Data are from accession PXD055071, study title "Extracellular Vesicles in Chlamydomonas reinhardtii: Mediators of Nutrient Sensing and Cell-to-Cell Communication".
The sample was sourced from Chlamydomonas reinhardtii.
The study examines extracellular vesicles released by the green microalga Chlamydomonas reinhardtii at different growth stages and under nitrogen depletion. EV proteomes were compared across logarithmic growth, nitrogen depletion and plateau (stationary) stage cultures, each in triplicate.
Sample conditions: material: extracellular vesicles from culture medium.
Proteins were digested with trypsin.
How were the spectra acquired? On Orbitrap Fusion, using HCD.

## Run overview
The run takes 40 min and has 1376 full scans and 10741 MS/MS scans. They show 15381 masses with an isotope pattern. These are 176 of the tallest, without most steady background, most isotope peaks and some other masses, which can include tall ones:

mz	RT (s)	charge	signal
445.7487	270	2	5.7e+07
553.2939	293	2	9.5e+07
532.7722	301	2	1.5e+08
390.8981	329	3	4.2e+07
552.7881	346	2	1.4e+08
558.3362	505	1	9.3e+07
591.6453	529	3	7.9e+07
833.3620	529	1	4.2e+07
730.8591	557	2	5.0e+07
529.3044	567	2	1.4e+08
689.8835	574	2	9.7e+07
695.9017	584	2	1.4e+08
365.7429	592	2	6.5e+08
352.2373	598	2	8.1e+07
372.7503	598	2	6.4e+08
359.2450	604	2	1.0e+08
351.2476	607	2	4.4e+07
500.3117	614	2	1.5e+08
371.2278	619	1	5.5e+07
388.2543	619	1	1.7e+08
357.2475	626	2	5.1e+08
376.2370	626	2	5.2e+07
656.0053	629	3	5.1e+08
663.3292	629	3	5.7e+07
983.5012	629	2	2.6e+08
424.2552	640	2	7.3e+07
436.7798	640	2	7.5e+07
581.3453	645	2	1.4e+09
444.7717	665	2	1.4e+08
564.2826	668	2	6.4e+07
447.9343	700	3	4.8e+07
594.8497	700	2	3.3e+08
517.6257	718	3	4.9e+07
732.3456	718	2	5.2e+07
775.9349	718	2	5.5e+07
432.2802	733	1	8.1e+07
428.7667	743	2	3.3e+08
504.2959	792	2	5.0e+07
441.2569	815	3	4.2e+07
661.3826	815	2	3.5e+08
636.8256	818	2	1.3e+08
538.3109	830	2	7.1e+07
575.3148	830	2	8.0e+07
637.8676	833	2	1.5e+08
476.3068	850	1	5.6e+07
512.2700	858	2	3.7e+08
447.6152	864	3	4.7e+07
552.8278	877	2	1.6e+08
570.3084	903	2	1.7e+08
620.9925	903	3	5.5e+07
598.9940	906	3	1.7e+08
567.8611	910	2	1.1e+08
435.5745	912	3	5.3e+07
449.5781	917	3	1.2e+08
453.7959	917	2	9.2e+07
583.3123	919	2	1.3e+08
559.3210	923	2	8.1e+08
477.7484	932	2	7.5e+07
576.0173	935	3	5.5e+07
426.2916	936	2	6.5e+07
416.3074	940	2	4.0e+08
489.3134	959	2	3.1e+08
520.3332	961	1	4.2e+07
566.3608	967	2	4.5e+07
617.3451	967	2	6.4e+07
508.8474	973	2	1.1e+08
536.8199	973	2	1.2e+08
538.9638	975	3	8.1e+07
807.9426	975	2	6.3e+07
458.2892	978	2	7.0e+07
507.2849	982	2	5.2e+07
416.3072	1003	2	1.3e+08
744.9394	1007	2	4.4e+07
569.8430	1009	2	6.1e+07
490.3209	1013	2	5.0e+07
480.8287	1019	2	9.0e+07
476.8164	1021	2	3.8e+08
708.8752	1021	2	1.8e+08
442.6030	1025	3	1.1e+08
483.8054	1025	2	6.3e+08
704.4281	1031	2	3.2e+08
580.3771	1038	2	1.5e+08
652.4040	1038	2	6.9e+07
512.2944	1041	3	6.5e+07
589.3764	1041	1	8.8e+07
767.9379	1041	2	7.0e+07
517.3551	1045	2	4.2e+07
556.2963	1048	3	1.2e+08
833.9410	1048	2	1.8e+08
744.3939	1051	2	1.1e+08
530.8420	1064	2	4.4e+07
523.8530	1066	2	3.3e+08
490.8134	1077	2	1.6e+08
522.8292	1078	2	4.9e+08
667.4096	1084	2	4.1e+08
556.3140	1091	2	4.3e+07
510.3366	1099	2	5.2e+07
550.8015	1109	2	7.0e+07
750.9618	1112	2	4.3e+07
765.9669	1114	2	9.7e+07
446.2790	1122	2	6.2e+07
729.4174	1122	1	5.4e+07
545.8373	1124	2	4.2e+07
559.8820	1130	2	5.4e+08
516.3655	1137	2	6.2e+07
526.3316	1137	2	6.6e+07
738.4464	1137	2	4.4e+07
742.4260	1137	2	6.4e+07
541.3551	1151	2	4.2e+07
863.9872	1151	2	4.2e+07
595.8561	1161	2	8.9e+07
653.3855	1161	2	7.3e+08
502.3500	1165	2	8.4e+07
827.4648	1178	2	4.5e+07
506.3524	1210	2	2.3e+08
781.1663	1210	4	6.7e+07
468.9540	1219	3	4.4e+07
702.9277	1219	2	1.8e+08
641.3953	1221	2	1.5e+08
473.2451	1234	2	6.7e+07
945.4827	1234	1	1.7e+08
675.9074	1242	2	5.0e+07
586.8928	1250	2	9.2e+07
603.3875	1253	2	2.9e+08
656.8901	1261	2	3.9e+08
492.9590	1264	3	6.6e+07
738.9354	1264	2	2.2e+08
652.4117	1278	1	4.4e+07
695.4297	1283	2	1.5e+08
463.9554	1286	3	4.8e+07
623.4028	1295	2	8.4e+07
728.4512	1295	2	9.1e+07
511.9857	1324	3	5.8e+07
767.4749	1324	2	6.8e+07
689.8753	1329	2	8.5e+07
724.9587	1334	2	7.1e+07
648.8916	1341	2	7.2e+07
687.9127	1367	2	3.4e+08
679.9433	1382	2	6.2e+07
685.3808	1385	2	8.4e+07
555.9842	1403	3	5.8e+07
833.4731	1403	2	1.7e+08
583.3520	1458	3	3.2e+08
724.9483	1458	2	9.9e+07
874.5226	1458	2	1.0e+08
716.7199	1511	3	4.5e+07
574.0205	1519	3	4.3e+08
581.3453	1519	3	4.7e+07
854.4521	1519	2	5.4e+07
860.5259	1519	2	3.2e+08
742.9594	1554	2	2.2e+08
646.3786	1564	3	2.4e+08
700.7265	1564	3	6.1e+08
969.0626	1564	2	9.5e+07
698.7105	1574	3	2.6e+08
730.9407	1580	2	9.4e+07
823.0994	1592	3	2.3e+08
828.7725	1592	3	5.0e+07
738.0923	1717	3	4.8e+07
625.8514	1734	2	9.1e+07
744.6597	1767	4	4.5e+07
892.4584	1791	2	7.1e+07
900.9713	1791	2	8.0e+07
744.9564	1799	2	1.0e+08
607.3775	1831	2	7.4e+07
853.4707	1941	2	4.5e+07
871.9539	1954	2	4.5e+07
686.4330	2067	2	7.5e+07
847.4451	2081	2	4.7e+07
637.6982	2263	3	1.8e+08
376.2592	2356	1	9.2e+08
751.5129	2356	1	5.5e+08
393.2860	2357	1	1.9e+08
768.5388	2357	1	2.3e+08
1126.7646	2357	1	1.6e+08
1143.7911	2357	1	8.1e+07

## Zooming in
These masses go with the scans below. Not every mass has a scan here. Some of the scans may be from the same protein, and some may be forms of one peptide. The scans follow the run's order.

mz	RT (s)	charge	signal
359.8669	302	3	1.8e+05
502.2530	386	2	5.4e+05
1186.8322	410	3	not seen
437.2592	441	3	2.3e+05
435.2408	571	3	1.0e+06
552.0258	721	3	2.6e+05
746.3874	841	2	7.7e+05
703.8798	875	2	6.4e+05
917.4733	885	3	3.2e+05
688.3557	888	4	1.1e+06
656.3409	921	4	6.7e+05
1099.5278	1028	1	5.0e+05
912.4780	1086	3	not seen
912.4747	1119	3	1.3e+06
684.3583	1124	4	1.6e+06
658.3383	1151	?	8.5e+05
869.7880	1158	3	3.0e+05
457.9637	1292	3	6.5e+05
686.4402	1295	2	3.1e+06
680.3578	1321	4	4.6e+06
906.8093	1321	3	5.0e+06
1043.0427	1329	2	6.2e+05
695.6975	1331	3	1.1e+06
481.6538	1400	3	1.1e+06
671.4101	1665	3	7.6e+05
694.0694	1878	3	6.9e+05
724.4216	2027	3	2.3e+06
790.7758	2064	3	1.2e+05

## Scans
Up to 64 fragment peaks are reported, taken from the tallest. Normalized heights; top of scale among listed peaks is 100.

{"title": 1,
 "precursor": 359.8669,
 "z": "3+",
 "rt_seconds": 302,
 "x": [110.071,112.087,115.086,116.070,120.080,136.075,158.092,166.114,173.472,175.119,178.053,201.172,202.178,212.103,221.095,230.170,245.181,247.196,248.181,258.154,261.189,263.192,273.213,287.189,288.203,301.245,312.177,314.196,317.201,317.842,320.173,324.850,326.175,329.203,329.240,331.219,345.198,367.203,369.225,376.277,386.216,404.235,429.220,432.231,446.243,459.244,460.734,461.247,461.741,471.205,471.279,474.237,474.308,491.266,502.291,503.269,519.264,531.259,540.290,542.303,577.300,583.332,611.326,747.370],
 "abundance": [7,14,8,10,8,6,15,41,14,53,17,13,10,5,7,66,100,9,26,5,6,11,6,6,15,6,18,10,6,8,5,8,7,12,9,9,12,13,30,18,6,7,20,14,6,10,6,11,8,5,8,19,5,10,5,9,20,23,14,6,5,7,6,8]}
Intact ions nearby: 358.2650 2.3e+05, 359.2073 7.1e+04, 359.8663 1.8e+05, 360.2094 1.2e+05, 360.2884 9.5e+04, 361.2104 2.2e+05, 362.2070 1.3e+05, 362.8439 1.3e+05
Best hit: [TMT6plex]-DSSIDRR
Probability: 0.85
Protein: V-type proton ATPase subunit a (CHLRE_04g220350v5, A0A2K3DU84)
Marked peaks: 112.087 [immonium R-NH3], 158.092 [y1-NH3], 166.114 [y2++], 175.119 [y1], 230.170 [intact tag], 314.196 [y2-NH3], 317.201 [a1], 331.219 [y2], 345.198 [b1], 367.203 [y6++], 404.235 [a2], 429.220 [y3-NH3], 432.231 [b2], 446.243 [y3], 491.266 [a3], 519.264 [b3], 542.303 [y4-NH3], 747.370 [b5]

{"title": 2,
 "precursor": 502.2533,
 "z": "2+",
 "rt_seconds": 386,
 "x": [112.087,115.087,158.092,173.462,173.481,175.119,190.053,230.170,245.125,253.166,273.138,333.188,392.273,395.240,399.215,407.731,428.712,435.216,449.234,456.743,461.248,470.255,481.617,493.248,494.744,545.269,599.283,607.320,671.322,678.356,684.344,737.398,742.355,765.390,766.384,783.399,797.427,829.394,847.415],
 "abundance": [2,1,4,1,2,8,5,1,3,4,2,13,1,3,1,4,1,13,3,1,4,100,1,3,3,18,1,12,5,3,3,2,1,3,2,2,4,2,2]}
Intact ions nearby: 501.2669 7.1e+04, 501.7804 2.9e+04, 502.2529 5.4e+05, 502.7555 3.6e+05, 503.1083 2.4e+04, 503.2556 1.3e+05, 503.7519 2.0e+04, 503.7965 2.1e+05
Best hit: [Acetyl]-M[Oxidation]LRPDASR
Probability: 0.99
Protein: Importin subunit alpha (CHLRE_04g215850v5, A8J9Q1)
Marked peaks: 112.087 [immonium R-NH3], 158.092 [y1-NH3], 175.119 [y1], 190.053 [b1], 245.125 [y2-NH3], 273.138 [y5++], 333.188 [y3], 395.240 [b3-CH4SO], 399.215 [y7-NH3++], 407.731 [y7++], 470.255 [precursor-CH4SO++], 493.248 [precursor-H2O++], 545.269 [y5], 607.320 [b5-CH4SO], 671.322 [b5], 678.356 [b6-CH4SO], 684.344 [y6-NH3], 742.355 [b6], 765.390 [b7-CH4SO], 797.427 [y7-NH3], 829.394 [b7]

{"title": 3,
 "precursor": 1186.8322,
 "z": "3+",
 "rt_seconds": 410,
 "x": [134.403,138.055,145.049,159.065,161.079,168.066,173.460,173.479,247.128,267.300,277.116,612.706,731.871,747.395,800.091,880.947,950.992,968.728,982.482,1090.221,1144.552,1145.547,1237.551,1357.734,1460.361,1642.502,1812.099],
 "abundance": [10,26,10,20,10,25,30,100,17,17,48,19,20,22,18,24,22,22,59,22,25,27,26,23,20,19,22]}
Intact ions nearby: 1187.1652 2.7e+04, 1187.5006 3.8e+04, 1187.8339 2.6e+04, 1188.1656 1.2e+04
Best hit: unidentified

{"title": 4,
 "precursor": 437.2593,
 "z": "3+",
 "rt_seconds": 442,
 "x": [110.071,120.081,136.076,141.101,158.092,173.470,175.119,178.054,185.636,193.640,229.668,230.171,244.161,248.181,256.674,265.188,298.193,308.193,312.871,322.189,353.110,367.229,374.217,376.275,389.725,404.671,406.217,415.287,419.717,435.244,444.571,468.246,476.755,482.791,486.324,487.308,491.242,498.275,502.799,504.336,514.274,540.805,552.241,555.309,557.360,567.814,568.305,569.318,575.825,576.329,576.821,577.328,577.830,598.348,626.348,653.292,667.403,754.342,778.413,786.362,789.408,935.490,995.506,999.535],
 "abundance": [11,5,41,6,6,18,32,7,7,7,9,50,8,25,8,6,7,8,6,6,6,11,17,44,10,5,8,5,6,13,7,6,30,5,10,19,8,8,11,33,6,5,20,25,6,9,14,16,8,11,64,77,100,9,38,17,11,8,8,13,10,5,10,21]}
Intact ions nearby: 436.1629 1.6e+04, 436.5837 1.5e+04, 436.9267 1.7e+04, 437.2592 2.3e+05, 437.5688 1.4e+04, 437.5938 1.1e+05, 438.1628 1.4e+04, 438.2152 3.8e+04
Best hit: [TMT6plex]-REGAYQK[TMT6plex]
Probability: 0.95
Protein: V-type proton ATPase subunit G (CHLRE_11g468550v5, A8JC42)
Marked peaks: 136.076 [immonium Y], 193.640 [b1++], 230.171 [intact tag], 244.161 [y2-NH3++], 322.189 [b4++], 376.275 [y1], 389.725 [y5-NH3++], 486.324 [y2-H2O], 487.308 [y2-NH3], 504.336 [y2], 555.309 [b3-NH3], 626.348 [b4-NH3], 667.403 [y3], 789.408 [b5-NH3]

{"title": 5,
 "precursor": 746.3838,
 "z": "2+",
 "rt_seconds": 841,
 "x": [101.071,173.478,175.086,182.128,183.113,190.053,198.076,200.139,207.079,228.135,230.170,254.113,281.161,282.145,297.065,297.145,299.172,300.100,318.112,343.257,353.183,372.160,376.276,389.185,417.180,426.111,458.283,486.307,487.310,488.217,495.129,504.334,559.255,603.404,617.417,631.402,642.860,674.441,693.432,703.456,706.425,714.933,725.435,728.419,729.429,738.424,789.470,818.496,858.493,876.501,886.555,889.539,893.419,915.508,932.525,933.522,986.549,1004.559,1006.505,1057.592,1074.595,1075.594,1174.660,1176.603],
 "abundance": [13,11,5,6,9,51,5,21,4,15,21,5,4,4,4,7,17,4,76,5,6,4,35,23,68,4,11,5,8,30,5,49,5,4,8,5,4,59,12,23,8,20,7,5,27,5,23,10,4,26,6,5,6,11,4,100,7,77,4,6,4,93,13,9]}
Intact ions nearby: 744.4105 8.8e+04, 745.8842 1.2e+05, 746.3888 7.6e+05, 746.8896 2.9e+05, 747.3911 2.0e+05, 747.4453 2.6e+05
Best hit: [Acetyl]-M[Oxidation]QVAAGSDGIQK[TMT6plex]
Probability: 0.90
Protein: V-type proton ATPase subunit G (CHLRE_11g468550v5, A8JC42)
Marked peaks: 101.071 [immonium Q], 190.053 [b1], 200.139 [int(QV-CO)], 228.135 [int(QV)], 230.170 [intact tag], 254.113 [b2-CH4SO], 299.172 [int(QVA)], 300.100 [b2-H2O], 318.112 [b2], 353.183 [b3-CH4SO], 376.276 [y1], 389.185 [a3], 417.180 [b3], 487.310 [y2-NH3], 488.217 [b4], 504.334 [y2], 559.255 [b5], 617.417 [y3], 642.860 [y11-H2O++], 674.441 [y4], 789.470 [y5], 858.493 [y6-H2O], 876.501 [y6], 915.508 [y7-H2O], 933.522 [y7], 986.549 [y8-H2O], 1004.559 [y8], 1057.592 [y9-H2O], 1075.594 [y9], 1174.660 [y10]

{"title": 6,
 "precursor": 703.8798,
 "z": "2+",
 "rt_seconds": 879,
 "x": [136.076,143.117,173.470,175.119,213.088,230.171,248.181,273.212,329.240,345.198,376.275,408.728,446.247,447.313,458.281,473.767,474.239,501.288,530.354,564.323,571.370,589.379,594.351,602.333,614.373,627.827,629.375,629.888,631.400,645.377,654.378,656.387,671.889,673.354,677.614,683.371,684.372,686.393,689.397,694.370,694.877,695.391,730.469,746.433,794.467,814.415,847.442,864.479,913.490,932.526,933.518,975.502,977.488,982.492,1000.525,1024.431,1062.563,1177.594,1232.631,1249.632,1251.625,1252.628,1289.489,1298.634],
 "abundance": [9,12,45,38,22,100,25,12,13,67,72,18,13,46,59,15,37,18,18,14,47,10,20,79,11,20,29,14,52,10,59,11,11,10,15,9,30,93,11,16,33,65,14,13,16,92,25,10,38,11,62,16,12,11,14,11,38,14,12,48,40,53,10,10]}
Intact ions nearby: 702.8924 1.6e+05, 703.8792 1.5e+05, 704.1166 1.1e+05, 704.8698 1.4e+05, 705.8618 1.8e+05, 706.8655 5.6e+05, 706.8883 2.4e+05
Best hit: [TMT6plex]-DEPIYQASVR
Probability: 0.99
Protein: Dynein, 78 kDa intermediate chain, flagellar outer arm (ODA9, Q39578)
Marked peaks: 136.076 [immonium Y], 175.119 [y1], 230.171 [intact tag], 345.198 [b1], 446.247 [a2], 474.239 [b2], 656.387 [a4], 684.372 [b4], 694.877 [precursor-H2O++], 847.442 [b5], 933.518 [y8], 975.502 [b6], 1062.563 [y9], 1232.631 [b9]

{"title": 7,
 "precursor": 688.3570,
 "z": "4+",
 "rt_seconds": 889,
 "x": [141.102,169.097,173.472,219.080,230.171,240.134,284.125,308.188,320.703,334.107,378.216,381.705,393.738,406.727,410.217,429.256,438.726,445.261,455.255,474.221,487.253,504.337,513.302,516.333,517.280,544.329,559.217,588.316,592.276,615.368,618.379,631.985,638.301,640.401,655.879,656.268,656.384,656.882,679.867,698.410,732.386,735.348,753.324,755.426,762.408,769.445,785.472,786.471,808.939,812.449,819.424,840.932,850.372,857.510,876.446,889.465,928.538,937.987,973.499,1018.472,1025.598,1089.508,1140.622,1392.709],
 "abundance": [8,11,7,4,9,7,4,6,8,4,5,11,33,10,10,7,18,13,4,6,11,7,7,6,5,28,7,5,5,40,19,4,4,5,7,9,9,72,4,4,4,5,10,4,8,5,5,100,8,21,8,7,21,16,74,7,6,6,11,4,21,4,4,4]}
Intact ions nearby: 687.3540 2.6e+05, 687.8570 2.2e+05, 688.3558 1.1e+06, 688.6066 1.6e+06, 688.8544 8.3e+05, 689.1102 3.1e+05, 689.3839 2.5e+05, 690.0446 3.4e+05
Best hit: [TMT6plex]-GSAVAM[Oxidation]GGPPPPQAM[Oxidation]DPAAPANK[TMT6plex]Q
Probability: 0.99
Protein: Detergent resistant membrane protein-2 (Q1ALD6)
Marked peaks: 141.102 [int(PA-CO)], 169.097 [int(PA)], 219.080 [int(AM[Oxidation])], 230.171 [intact tag], 240.134 [int(PAA)], 284.125 [int(DPA)], 334.107 [int(AM[Oxidation]D)], 393.738 [y5++], 429.256 [y6++], 445.261 [b3], 504.337 [y2], 513.302 [y8++], 516.333 [a4], 517.280 [int(PPPPQ)], 544.329 [b4], 559.217 [int(PQAM[Oxidation]D)], 588.316 [int(PPPPQA)], 615.368 [b5], 618.379 [y3], 638.301 [int(PPPQAM[Oxidation])], 640.401 [int(PANK[TMT6plex])], 656.268 [int(PPQAM[Oxidation]D)], 698.410 [b6-CH4SO], 755.426 [b7-CH4SO], 762.408 [b6], 769.445 [y5-NH3], 786.471 [y5], 808.939 [y14-CH4SO++], 812.449 [b8-CH4SO], 819.424 [b7], 840.932 [y14++], 857.510 [y6], 876.446 [b8], 889.465 [y15++], 928.538 [y7], 937.987 [y16++], 973.499 [b9], 1025.598 [y8], 1140.622 [y9], 1392.709 [b13]

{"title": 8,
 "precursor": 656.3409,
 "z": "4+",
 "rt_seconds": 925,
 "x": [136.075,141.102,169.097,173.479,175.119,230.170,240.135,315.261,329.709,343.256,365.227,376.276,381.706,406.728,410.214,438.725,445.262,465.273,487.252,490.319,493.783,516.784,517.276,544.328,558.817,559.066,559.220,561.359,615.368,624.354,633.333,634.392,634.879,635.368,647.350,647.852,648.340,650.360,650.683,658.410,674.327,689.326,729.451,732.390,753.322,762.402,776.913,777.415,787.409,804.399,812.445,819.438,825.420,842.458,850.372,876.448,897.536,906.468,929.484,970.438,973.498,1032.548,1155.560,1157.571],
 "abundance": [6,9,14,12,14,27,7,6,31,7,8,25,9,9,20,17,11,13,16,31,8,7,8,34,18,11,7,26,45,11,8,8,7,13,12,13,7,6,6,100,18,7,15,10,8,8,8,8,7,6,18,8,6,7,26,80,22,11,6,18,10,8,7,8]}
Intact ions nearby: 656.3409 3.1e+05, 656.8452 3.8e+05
Compared with scan 7, the neutral mass is about 128.06 Da lighter. The peaks in common include that scan's b3, b4, b5, b6, b8 and b9. Shifted by that mass, divided by the ion's charge: that scan's y2 to 376.276 (y1 here), y3 to 490.319 (y2 here), y5 to 658.410 (y4 here), y5++ to 329.709 (y4++ here), y6 to 729.451 (y5 here).
Best hit: [TMT6plex]-GSAVAM[Oxidation]GGPPPPQAM[Oxidation]DPAAPANK[TMT6plex]
Probability: 0.99
Protein: Detergent resistant membrane protein-2 (Q1ALD6)
Marked peaks: 141.102 [int(PA-CO)], 169.097 [int(PA)], 230.170 [intact tag], 240.135 [int(PAA)], 329.709 [y4++], 365.227 [y5++], 376.276 [y1], 445.262 [b3], 490.319 [y2], 517.276 [int(PPPPQ)], 544.328 [b4], 559.220 [int(PQAM[Oxidation]D)], 561.359 [y3], 615.368 [b5], 658.410 [y4], 729.451 [y5], 762.402 [b6], 776.913 [y13++], 777.415 [y13++ 13C], 812.445 [b8-CH4SO], 876.448 [b8], 897.536 [y7], 973.498 [b9]

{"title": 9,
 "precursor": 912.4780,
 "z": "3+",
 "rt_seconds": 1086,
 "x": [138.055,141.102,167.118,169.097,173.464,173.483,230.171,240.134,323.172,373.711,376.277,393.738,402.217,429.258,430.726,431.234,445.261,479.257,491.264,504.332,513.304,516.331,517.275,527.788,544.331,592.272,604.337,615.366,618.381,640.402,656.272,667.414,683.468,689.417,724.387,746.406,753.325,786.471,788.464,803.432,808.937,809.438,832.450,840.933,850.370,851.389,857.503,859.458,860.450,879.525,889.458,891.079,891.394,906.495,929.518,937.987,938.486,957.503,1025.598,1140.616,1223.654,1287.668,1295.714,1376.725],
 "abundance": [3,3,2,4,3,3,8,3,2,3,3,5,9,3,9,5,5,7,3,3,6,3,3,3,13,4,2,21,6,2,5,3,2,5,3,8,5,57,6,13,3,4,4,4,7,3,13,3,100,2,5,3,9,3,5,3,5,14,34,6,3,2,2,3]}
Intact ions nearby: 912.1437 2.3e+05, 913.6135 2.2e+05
Best hit: [TMT6plex]-GSAVAMGGPPPPQAM[Oxidation]DPAAPANK[TMT6plex]Q isolated at M+1
Probability: 0.99
Protein: Detergent resistant membrane protein-2 (Q1ALD6)
Marked peaks: 141.102 [int(PA-CO)], 169.097 [int(PA)], 230.171 [intact tag], 240.134 [int(PAA)], 323.172 [int(PPQ)], 393.738 [y5++], 429.258 [y6++], 445.261 [b3], 491.264 [int(PPPQA)], 504.332 [y2], 513.304 [y8++], 516.331 [a4], 517.275 [int(PPPPQ)], 544.331 [b4], 615.366 [b5], 618.381 [y3], 640.402 [int(PANK[TMT6plex])], 656.272 [int(PPQAM[Oxidation]D)], 689.417 [y4], 746.406 [b6], 786.471 [y5], 803.432 [b7], 808.937 [y14-CH4SO++], 809.438 [y14-CH4SO++ 13C], 840.933 [y14++], 857.503 [y6], 860.450 [b8], 889.458 [y15++], 937.987 [y16++], 938.486 [y16++ 13C], 957.503 [b9], 1025.598 [y8], 1140.616 [y9], 1223.654 [y10-CH4SO], 1287.668 [y10], 1376.725 [b13]

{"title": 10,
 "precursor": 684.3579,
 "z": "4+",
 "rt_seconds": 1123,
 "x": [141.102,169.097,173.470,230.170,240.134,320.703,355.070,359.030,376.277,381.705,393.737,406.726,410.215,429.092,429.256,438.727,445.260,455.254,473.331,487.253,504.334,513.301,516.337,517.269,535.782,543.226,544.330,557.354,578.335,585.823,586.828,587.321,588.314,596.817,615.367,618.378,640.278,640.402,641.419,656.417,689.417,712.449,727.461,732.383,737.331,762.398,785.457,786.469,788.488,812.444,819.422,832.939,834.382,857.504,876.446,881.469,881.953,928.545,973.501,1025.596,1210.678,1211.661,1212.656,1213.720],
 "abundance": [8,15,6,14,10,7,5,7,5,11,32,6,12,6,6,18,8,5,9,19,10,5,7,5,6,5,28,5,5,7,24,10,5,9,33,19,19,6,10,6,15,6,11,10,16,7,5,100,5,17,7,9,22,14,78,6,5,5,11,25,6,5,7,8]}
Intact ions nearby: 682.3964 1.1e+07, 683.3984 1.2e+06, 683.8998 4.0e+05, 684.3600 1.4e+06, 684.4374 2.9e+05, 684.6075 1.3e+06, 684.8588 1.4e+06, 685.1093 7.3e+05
Against scan 7, the neutral mass is about 16.00 Da lighter. The peaks in common include scan 7's y3, y5, y5++, y6, y6++, y7, y8 and y8++. Moved by the same mass, divided by the ion's charge: that scan's y14++ to 832.939, y15++ to 881.469.
Best hit: [TMT6plex]-GSAVAM[Oxidation]GGPPPPQAMDPAAPANK[TMT6plex]Q
Probability: 0.99
Protein: Detergent resistant membrane protein-2 (Q1ALD6)
Marked peaks: 141.102 [int(PA-CO)], 169.097 [int(PA)], 230.170 [intact tag], 240.134 [int(PAA)], 393.737 [y5++], 429.256 [y6++], 445.260 [b3], 504.334 [y2], 513.301 [y8++], 516.337 [a4], 543.226 [int(PQAMD)], 544.330 [b4], 588.314 [int(PPPPQA)], 615.367 [b5], 618.378 [y3], 640.278 [int(PPQAMD)], 640.402 [int(PANK[TMT6plex])], 689.417 [y4], 762.398 [b6], 786.469 [y5], 812.444 [b8-CH4SO], 819.422 [b7], 832.939 [y14++], 857.504 [y6], 876.446 [b8], 881.469 [y15++], 928.545 [y7], 973.501 [b9], 1025.596 [y8]

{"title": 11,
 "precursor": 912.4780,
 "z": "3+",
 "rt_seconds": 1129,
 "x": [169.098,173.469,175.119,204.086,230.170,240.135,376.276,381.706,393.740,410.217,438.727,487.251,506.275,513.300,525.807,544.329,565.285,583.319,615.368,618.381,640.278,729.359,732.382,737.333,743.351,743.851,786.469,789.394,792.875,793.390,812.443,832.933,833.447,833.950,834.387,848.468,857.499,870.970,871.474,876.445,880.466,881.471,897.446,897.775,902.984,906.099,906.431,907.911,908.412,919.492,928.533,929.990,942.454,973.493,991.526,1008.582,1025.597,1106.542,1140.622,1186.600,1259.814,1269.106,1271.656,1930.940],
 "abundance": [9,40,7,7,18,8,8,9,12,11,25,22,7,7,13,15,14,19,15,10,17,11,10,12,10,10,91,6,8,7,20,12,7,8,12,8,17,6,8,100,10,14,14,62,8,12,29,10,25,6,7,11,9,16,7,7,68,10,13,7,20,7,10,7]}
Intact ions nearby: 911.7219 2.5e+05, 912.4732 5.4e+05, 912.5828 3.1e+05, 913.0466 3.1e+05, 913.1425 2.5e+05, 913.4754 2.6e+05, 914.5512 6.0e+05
Best hit: [TMT6plex]-GSAVAM[Oxidation]GGPPPPQAMDPAAPANK[TMT6plex]Q isolated at M+1
Probability: 0.99
Protein: Detergent resistant membrane protein-2 (Q1ALD6)
Marked peaks: 169.098 [int(PA)], 230.170 [intact tag], 240.135 [int(PAA)], 393.740 [y5++], 513.300 [y8++], 544.329 [b4], 615.368 [b5], 618.381 [y3], 640.278 [int(PPQAMD)], 786.469 [y5], 812.443 [b8-CH4SO], 832.933 [y14++], 857.499 [y6], 876.445 [b8], 881.471 [y15++], 928.533 [y7], 929.990 [y16++], 973.493 [b9], 1008.582 [y8-NH3], 1025.597 [y8], 1140.622 [y9], 1271.656 [y10], 1930.940 [b19-H2O]

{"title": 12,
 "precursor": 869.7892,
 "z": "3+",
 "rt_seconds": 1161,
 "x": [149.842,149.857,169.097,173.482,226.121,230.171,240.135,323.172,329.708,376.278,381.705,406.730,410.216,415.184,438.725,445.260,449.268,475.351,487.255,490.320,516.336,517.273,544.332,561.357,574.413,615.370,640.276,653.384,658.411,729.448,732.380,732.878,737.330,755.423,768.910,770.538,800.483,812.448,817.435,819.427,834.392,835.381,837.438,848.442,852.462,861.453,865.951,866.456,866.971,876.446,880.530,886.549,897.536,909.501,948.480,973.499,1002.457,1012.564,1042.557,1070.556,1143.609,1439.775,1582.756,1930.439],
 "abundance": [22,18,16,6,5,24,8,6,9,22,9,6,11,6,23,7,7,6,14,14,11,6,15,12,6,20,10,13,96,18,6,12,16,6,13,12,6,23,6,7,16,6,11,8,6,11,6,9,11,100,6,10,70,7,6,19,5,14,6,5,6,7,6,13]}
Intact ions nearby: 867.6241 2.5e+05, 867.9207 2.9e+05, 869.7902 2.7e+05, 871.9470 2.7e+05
Best hit: [TMT6plex]-GSAVAM[Oxidation]GGPPPPQAMDPAAPANK[TMT6plex] isolated at M+1
Probability: 0.99
Protein: Detergent resistant membrane protein-2 (Q1ALD6)
Marked peaks: 169.097 [int(PA)], 226.121 [int(PQ)], 230.171 [intact tag], 240.135 [int(PAA)], 323.172 [int(PPQ)], 329.708 [y4++], 376.278 [y1], 445.260 [b3], 449.268 [y7++], 490.320 [y2], 516.336 [a4], 544.332 [b4], 561.357 [y3], 615.370 [b5], 640.276 [int(PPQAMD)], 658.411 [y4], 729.448 [y5], 755.423 [b7-CH4SO], 768.910 [y13++], 800.483 [y6], 812.448 [b8-CH4SO], 817.435 [y14++], 819.427 [b7], 865.951 [y15++], 866.456 [y15++ 13C], 876.446 [b8], 897.536 [y7], 909.501 [b9-CH4SO], 973.499 [b9], 1012.564 [y8], 1042.557 [a10], 1070.556 [b10], 1143.609 [y9], 1439.775 [y12]

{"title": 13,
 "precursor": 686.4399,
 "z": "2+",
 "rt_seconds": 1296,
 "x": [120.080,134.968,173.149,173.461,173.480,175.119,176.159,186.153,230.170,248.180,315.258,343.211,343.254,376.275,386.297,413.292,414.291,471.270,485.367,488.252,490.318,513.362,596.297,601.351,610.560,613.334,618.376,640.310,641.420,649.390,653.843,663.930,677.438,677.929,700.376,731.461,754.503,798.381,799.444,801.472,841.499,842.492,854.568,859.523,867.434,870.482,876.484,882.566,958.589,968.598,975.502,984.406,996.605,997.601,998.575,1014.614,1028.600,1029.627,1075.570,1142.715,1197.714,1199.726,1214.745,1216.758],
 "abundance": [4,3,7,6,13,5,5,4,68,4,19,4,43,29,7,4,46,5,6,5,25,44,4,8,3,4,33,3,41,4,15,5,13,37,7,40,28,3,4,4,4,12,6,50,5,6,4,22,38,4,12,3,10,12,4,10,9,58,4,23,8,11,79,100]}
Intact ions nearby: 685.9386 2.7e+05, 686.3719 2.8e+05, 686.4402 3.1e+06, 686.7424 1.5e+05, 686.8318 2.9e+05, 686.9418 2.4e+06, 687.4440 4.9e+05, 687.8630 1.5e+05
Best hit: [TMT6plex]-LAVQLQNK[TMT6plex]
Probability: 0.99
Protein: Intraflagellar transport protein 122 homolog (IFT122, H9CTG6)
Marked peaks: 230.170 [intact tag], 315.258 [a1], 343.254 [b1], 376.275 [y1], 386.297 [a2], 414.291 [b2], 485.367 [a3], 490.318 [y2], 513.362 [b3], 601.351 [y3-NH3], 618.376 [y3], 641.420 [b4], 677.438 [precursor-H2O++], 677.929 [precursor-NH3++], 731.461 [y4], 754.503 [b5], 842.492 [y5-NH3], 854.568 [a6], 859.523 [y5], 882.566 [b6], 958.589 [y6], 996.605 [b7], 997.601 [b7 13C], 1029.627 [y7]

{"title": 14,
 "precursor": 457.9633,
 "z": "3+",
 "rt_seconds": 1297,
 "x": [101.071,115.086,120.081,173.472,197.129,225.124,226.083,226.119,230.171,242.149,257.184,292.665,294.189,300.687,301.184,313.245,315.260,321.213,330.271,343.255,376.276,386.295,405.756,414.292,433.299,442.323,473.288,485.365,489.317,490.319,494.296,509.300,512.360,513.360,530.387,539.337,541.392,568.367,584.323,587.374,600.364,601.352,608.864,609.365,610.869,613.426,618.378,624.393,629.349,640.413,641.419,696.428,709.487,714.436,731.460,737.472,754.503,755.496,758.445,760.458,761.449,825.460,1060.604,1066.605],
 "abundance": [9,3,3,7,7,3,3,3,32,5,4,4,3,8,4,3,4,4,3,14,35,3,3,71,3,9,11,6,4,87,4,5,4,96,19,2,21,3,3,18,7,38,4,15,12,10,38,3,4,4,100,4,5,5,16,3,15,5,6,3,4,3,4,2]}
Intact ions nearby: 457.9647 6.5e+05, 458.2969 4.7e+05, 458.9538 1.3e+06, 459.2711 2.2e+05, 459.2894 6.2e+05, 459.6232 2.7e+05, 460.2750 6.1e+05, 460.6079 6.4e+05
The same neutral mass as scan 13, at another charge and at about the same time. The peaks in common include that scan's b2, b3, b4, b5, y1, y2, y3 and y4.
Best hit: [TMT6plex]-LAVQLQNK[TMT6plex]
Probability: 0.99
Protein: Intraflagellar transport protein 122 homolog (IFT122, H9CTG6)
Marked peaks: 101.071 [immonium Q], 230.171 [intact tag], 242.149 [int(QL)], 315.260 [a1], 343.255 [b1], 376.276 [y1], 386.295 [a2], 414.292 [b2], 473.288 [y2-NH3], 485.365 [a3], 490.319 [y2], 513.360 [b3], 600.364 [y3-H2O], 601.352 [y3-NH3], 613.426 [a4], 618.378 [y3], 624.393 [b4-NH3], 641.419 [b4], 714.436 [y4-NH3], 731.460 [y4], 737.472 [b5-NH3], 754.503 [b5]

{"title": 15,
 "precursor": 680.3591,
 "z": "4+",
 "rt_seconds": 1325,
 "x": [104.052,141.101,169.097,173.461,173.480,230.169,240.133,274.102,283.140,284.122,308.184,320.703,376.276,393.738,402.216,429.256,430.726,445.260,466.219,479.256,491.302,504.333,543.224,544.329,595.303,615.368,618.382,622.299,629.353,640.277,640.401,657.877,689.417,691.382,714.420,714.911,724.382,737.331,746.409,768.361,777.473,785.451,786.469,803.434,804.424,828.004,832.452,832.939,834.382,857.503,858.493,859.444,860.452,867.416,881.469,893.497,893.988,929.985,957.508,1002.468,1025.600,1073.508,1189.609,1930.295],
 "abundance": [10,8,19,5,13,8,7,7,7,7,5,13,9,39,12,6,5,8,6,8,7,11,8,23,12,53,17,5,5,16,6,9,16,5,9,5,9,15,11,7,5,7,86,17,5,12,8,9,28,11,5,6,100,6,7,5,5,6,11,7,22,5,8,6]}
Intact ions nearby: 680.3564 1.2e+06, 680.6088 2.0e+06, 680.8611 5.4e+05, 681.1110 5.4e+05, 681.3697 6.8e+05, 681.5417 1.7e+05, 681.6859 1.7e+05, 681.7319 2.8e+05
Compared with scan 10, the neutral mass is about 16.00 Da lighter. Recurring here: that scan's y4, y5, y5++, y6, y6++, y8, y14++ and y15++. Shifted by that mass: that scan's b6 to 746.409, b7 to 803.434, b8 to 860.452, b9 to 957.508.
Best hit: [TMT6plex]-GSAVAMGGPPPPQAMDPAAPANK[TMT6plex]Q
Probability: 0.99
Protein: Detergent resistant membrane protein-2 (Q1ALD6)
Marked peaks: 104.052 [immonium M], 141.101 [int(PA-CO)], 169.097 [int(PA)], 230.169 [intact tag], 240.133 [int(PAA)], 283.140 [int(PAN)], 284.122 [int(DPA)], 393.738 [y5++], 429.256 [y6++], 445.260 [b3], 504.333 [y2], 543.224 [int(PQAMD)], 544.329 [b4], 615.368 [b5], 618.382 [y3], 622.299 [int(PPPQAM)], 640.277 [int(PPQAMD)], 640.401 [int(PANK[TMT6plex])], 689.417 [y4], 746.409 [b6], 786.469 [y5], 803.434 [b7], 832.452 [a8], 832.939 [y14++], 857.503 [y6], 860.452 [b8], 881.469 [y15++], 929.985 [y16++], 957.508 [b9], 1025.600 [y8]

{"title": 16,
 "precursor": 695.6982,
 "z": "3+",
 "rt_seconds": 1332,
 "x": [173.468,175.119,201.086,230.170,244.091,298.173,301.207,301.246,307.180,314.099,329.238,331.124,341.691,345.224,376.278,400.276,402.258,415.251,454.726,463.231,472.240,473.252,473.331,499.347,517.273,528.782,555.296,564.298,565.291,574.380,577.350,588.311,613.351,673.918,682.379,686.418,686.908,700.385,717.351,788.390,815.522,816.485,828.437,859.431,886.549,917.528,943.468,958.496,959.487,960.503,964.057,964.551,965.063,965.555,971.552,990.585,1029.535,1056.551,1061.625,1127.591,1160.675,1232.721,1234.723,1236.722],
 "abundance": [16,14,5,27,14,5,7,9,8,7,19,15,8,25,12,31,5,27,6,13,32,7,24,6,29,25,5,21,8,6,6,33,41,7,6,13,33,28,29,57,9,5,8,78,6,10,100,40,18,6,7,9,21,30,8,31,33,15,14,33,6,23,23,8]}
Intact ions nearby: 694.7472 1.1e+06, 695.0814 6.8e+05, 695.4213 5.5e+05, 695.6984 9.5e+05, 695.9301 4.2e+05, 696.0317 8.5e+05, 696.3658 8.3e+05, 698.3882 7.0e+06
Best hit: [TMT6plex]-ANPTSQDLAVAAEAGDVAR
Probability: 0.99
Protein: NSG7 protein (NSG7, Q65Z19)
Marked peaks: 175.119 [y1], 201.086 [int(AE)], 230.170 [intact tag], 244.091 [int(QD)], 301.207 [b1], 331.124 [int(SQD)], 345.224 [y3], 415.251 [b2], 517.273 [y5], 588.311 [y6], 613.351 [b4], 682.379 [b5-H2O], 700.385 [b5], 717.351 [y7], 788.390 [y8], 828.437 [b6], 859.431 [y9], 943.468 [b7], 958.496 [y10], 1029.535 [y11], 1056.551 [b8], 1127.591 [b9]

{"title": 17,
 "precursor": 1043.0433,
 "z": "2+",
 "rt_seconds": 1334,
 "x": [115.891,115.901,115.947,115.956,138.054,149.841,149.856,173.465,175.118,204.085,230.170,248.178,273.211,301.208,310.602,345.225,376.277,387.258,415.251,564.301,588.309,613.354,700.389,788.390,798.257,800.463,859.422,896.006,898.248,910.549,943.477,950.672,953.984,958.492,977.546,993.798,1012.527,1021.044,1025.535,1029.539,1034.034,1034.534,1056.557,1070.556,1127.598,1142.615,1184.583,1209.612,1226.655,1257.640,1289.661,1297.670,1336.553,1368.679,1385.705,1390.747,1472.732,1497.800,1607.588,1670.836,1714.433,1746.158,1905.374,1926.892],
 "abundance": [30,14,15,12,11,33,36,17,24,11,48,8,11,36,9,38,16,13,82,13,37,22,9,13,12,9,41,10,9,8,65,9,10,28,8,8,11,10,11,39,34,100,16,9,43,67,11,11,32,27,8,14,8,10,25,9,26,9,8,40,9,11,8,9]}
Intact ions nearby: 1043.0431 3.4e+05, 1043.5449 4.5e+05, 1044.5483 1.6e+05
Same neutral mass as scan 16, at another charge and at about the same time. Recurring here: scan 16's b9, y1, y3, y6, y8, y9, y10 and y11.
Best hit: [TMT6plex]-ANPTSQDLAVAAEAGDVAR
Probability: 0.99
Protein: NSG7 protein (NSG7, Q65Z19)
Marked peaks: 175.118 [y1], 230.170 [intact tag], 273.211 [a1], 301.208 [b1], 345.225 [y3], 387.258 [a2], 415.251 [b2], 588.309 [y6], 613.354 [b4], 700.389 [b5], 788.390 [y8], 859.422 [y9], 943.477 [b7], 958.492 [y10], 1029.539 [y11], 1034.034 [precursor-H2O++], 1034.534 [precursor-NH3++], 1056.557 [b8], 1127.598 [b9], 1142.615 [y12], 1209.612 [b10-NH3], 1226.655 [b10], 1257.640 [y13], 1297.670 [b11], 1368.679 [y14-NH3], 1385.705 [y14], 1472.732 [y15], 1497.800 [b13], 1670.836 [y17]

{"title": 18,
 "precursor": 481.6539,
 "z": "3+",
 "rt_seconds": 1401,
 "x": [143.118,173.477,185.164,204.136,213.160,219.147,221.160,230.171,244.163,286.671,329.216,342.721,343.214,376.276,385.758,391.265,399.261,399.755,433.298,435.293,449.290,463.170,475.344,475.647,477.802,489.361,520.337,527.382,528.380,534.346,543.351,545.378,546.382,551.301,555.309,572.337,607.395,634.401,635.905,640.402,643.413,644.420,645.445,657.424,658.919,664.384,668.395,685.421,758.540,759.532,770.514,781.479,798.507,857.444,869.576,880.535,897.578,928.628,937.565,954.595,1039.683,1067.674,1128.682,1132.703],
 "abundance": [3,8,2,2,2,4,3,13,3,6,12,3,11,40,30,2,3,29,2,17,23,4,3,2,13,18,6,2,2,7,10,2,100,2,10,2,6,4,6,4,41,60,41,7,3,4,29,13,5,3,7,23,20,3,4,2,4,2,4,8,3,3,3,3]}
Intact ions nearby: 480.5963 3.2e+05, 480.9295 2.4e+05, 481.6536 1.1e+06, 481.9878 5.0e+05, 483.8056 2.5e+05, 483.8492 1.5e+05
Best hit: [TMT6plex]-REGLLVGLK[TMT6plex]
Probability: 0.99
Protein: Intraflagellar transport protein 122 homolog (IFT122, H9CTG6)
Marked peaks: 185.164 [int(LV-CO)], 213.160 [int(LV)], 230.171 [intact tag], 286.671 [b3++], 343.214 [b4++], 376.276 [y1], 399.755 [b5++], 449.290 [b6++], 475.647 [precursor-H2O+++], 477.802 [b7++], 489.361 [y2], 520.337 [y8-H2O++], 534.346 [b8++], 546.382 [y3], 555.309 [b3-NH3], 572.337 [b3], 645.445 [y4], 657.424 [a4], 668.395 [b4-NH3], 685.421 [b4], 758.540 [y5], 770.514 [a5], 781.479 [b5-NH3], 798.507 [b5], 869.576 [a6], 897.578 [b6], 937.565 [b7-NH3], 954.595 [b7], 1039.683 [y8-H2O], 1067.674 [b8]

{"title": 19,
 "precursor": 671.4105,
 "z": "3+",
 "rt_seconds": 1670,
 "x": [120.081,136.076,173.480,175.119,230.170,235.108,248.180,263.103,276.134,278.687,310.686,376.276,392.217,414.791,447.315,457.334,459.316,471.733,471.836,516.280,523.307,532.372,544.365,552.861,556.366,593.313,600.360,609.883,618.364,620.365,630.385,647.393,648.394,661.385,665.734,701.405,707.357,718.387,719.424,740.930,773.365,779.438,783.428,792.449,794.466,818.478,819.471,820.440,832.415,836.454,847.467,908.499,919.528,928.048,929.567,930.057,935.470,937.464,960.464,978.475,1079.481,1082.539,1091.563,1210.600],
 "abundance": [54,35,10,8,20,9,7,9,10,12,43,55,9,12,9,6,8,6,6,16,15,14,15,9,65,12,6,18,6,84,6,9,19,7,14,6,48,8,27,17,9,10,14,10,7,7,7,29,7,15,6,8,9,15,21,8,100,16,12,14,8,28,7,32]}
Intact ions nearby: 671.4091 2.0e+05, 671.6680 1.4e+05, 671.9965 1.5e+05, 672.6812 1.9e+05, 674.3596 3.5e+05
Best hit: [TMT6plex]-K[TMT6plex]LQLYNFDGVK[TMT6plex]
Probability: 0.99
Protein: Intraflagellar transport protein 122 homolog (IFT122, H9CTG6)
Marked peaks: 120.081 [immonium F], 136.076 [immonium Y], 230.170 [intact tag], 376.276 [y1], 414.791 [b3++], 457.334 [y2-H2O], 532.372 [y3], 552.861 [b5++], 609.883 [b6++], 647.393 [y4], 665.734 [precursor-NH3+++], 740.930 [b8++], 794.466 [y5], 908.499 [y6]

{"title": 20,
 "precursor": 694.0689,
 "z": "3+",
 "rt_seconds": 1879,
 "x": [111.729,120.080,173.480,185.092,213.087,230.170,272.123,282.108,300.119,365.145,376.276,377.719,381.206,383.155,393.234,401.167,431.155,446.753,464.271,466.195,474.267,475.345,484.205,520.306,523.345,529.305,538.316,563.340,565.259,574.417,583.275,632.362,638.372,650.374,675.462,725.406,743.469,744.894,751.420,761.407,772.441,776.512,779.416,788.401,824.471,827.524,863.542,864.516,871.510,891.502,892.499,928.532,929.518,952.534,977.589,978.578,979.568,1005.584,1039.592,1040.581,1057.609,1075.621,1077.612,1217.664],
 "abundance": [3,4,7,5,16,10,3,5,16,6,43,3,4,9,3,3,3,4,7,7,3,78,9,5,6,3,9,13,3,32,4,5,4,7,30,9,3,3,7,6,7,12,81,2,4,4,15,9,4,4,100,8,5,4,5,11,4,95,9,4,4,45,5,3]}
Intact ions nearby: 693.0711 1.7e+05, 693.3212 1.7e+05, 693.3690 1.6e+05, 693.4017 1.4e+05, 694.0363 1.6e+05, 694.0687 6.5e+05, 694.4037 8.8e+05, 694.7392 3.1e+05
Best hit: [TMT6plex]-YAVSELLPDSTTVVK[TMT6plex]
Probability: 0.99
Protein: Proton pump-interactor 1 (CHLRE_03g194350v5, A0A2K3DYI3)
Marked peaks: 185.092 [int(PD-CO)], 213.087 [int(PD)], 230.170 [intact tag], 282.108 [int(PDS-H2O)], 300.119 [int(PDS)], 376.276 [y1], 393.234 [b1], 401.167 [int(PDST)], 464.271 [b2], 475.345 [y2], 529.305 [y8-H2O++], 538.316 [y8++], 563.340 [b3], 574.417 [y3], 632.362 [b4-H2O], 650.374 [b4], 675.462 [y4], 751.420 [a5], 761.407 [b5-H2O], 776.512 [y5], 779.416 [b5], 863.542 [y6], 892.499 [b6], 977.589 [a7], 978.578 [y7], 1005.584 [b7], 1057.609 [y8-H2O], 1075.621 [y8], 1217.664 [b9]

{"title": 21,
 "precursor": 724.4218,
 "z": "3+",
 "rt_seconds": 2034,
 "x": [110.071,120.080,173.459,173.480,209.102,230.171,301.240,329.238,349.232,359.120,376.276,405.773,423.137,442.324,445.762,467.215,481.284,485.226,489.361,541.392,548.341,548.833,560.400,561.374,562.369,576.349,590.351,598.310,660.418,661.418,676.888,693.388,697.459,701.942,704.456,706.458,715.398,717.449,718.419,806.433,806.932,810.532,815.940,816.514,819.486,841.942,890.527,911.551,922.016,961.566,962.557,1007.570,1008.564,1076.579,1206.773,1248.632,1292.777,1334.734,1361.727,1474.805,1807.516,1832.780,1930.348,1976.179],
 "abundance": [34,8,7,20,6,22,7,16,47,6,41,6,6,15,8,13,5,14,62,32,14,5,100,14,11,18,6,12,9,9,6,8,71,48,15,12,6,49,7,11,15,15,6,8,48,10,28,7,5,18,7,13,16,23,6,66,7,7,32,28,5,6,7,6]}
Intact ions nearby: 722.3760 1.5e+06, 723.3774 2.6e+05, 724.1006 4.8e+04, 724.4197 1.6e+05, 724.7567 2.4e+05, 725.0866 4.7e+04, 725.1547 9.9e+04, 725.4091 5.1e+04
Best hit: [TMT6plex]-VLVYDAADGDLLHALK[TMT6plex]
Probability: 0.99
Protein: Intraflagellar transport protein 122 homolog (IFT122, H9CTG6)
Marked peaks: 110.071 [immonium H], 209.102 [int(HA)], 230.171 [intact tag], 301.240 [a1], 329.238 [b1], 349.232 [y4++], 359.120 [int(ADGD)], 376.276 [y1], 405.773 [y5++], 442.324 [b2], 489.361 [y2], 541.392 [b3], 548.341 [y8++], 560.400 [y3], 676.888 [y11++], 697.459 [y4], 704.456 [b4], 718.419 [precursor-H2O+++], 806.433 [b13++], 806.932 [y13-H2O++], 810.532 [y5], 815.940 [y13++], 819.486 [b5], 841.942 [b14++], 890.527 [b6], 922.016 [y15++], 961.566 [b7], 1076.579 [b8], 1248.632 [b10], 1361.727 [b11], 1474.805 [b12]

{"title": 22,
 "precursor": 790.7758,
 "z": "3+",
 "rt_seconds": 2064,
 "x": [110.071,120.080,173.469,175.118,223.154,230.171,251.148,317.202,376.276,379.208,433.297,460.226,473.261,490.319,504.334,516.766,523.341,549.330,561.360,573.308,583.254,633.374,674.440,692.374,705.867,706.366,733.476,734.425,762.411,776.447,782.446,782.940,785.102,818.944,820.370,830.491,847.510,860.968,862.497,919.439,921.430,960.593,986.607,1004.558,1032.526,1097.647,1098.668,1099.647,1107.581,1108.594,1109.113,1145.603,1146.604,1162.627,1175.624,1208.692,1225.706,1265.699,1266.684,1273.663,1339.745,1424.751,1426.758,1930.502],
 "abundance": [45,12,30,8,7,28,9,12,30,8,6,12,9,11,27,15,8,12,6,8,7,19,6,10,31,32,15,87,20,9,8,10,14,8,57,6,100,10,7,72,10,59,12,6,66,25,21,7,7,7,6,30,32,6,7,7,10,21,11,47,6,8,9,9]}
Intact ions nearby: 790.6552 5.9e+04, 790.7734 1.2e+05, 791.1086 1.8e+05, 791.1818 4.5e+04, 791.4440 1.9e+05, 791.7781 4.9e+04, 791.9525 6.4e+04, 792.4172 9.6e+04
Best hit: [TMT6plex]-DQMTDVIIQHLITEQK[TMT6plex]
Probability: 0.99
Protein: Intraflagellar transport protein 122 homolog (IFT122, H9CTG6)
Marked peaks: 110.071 [immonium H], 223.154 [int(HL-CO)], 230.171 [intact tag], 251.148 [int(HL)], 317.202 [a1], 376.276 [y1], 379.208 [int(IQH)], 473.261 [b2], 504.334 [y2], 549.330 [y7++], 633.374 [y3], 705.867 [b10++], 706.366 [b10++ 13C], 734.425 [y4], 762.411 [b11++], 785.102 [precursor-NH3+++], 818.944 [b12++], 820.370 [b5], 830.491 [y5-NH3], 847.510 [y5], 860.968 [b13-NH3++], 919.439 [b6], 960.593 [y6], 1004.558 [y15-H2O++], 1032.526 [b7], 1097.647 [y7], 1145.603 [b8], 1146.604 [b8 13C], 1208.692 [y8-NH3], 1225.706 [y8], 1273.663 [b9]

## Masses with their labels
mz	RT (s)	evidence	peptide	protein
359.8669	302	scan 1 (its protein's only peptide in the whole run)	[TMT6plex]-DSSIDRR	V-type proton ATPase subunit a (A0A2K3DU84) (rests on one peptide)
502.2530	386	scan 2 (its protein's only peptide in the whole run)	[Acetyl]-M[Oxidation]LRPDASR	Importin subunit alpha (A8J9Q1) (rests on one peptide)
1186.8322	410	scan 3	unknown	-
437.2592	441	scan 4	[TMT6plex]-REGAYQK[TMT6plex]	V-type proton ATPase subunit G (A8JC42)
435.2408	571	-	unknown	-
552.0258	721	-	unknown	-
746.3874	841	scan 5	[Acetyl]-M[Oxidation]QVAAGSDGIQK[TMT6plex]	V-type proton ATPase subunit G (A8JC42)
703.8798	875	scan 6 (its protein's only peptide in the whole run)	[TMT6plex]-DEPIYQASVR	ODA9 (rests on one peptide)
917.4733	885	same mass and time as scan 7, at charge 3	[TMT6plex]-GSAVAM[Oxidation]GGPPPPQAM[Oxidation]DPAAPANK[TMT6plex]Q	Detergent resistant membrane protein-2 (Q1ALD6)
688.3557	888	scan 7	[TMT6plex]-GSAVAM[Oxidation]GGPPPPQAM[Oxidation]DPAAPANK[TMT6plex]Q	Detergent resistant membrane protein-2 (Q1ALD6)
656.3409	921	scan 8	[TMT6plex]-GSAVAM[Oxidation]GGPPPPQAM[Oxidation]DPAAPANK[TMT6plex]	Detergent resistant membrane protein-2 (Q1ALD6)
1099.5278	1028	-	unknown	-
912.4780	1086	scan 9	[TMT6plex]-GSAVAMGGPPPPQAM[Oxidation]DPAAPANK[TMT6plex]Q isolated at M+1	Detergent resistant membrane protein-2 (Q1ALD6)
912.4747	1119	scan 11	[TMT6plex]-GSAVAM[Oxidation]GGPPPPQAMDPAAPANK[TMT6plex]Q isolated at M+1	Detergent resistant membrane protein-2 (Q1ALD6)
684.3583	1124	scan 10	[TMT6plex]-GSAVAM[Oxidation]GGPPPPQAMDPAAPANK[TMT6plex]Q	Detergent resistant membrane protein-2 (Q1ALD6)
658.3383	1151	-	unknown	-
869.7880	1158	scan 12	[TMT6plex]-GSAVAM[Oxidation]GGPPPPQAMDPAAPANK[TMT6plex] isolated at M+1	Detergent resistant membrane protein-2 (Q1ALD6)
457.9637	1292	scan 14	[TMT6plex]-LAVQLQNK[TMT6plex]	IFT122
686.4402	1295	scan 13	[TMT6plex]-LAVQLQNK[TMT6plex]	IFT122
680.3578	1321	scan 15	[TMT6plex]-GSAVAMGGPPPPQAMDPAAPANK[TMT6plex]Q	Detergent resistant membrane protein-2 (Q1ALD6)
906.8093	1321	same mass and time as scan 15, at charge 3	[TMT6plex]-GSAVAMGGPPPPQAMDPAAPANK[TMT6plex]Q	Detergent resistant membrane protein-2 (Q1ALD6)
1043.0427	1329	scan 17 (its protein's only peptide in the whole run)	[TMT6plex]-ANPTSQDLAVAAEAGDVAR	NSG7 (rests on one peptide)
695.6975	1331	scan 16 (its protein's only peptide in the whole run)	[TMT6plex]-ANPTSQDLAVAAEAGDVAR	NSG7 (rests on one peptide)
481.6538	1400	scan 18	[TMT6plex]-REGLLVGLK[TMT6plex]	IFT122
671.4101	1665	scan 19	[TMT6plex]-K[TMT6plex]LQLYNFDGVK[TMT6plex]	IFT122
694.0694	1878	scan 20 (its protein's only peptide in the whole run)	[TMT6plex]-YAVSELLPDSTTVVK[TMT6plex]	Proton pump-interactor 1 (A0A2K3DYI3) (rests on one peptide)
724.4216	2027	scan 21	[TMT6plex]-VLVYDAADGDLLHALK[TMT6plex]	IFT122
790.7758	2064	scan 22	[TMT6plex]-DQMTDVIIQHLITEQK[TMT6plex]	IFT122

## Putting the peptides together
- Scans 4 and 5: 2 peptides of V-type proton ATPase subunit G (CHLRE_11g468550v5, A8JC42). These scans cover residues 1-12 and 53-59 of its 110 residues.
- Scans 7, 8, 9, 10, 11, 12 and 15: 2 peptides of Detergent resistant membrane protein-2 (Q1ALD6). These scans cover residues 128-151 of its 151 residues.
- Scans 13, 14, 18, 19, 21 and 22: 5 peptides of Intraflagellar transport protein 122 homolog (IFT122, H9CTG6). These scans cover residues 41-56, 308-323, 342-349, 394-404 and 426-434 of its 1239 residues.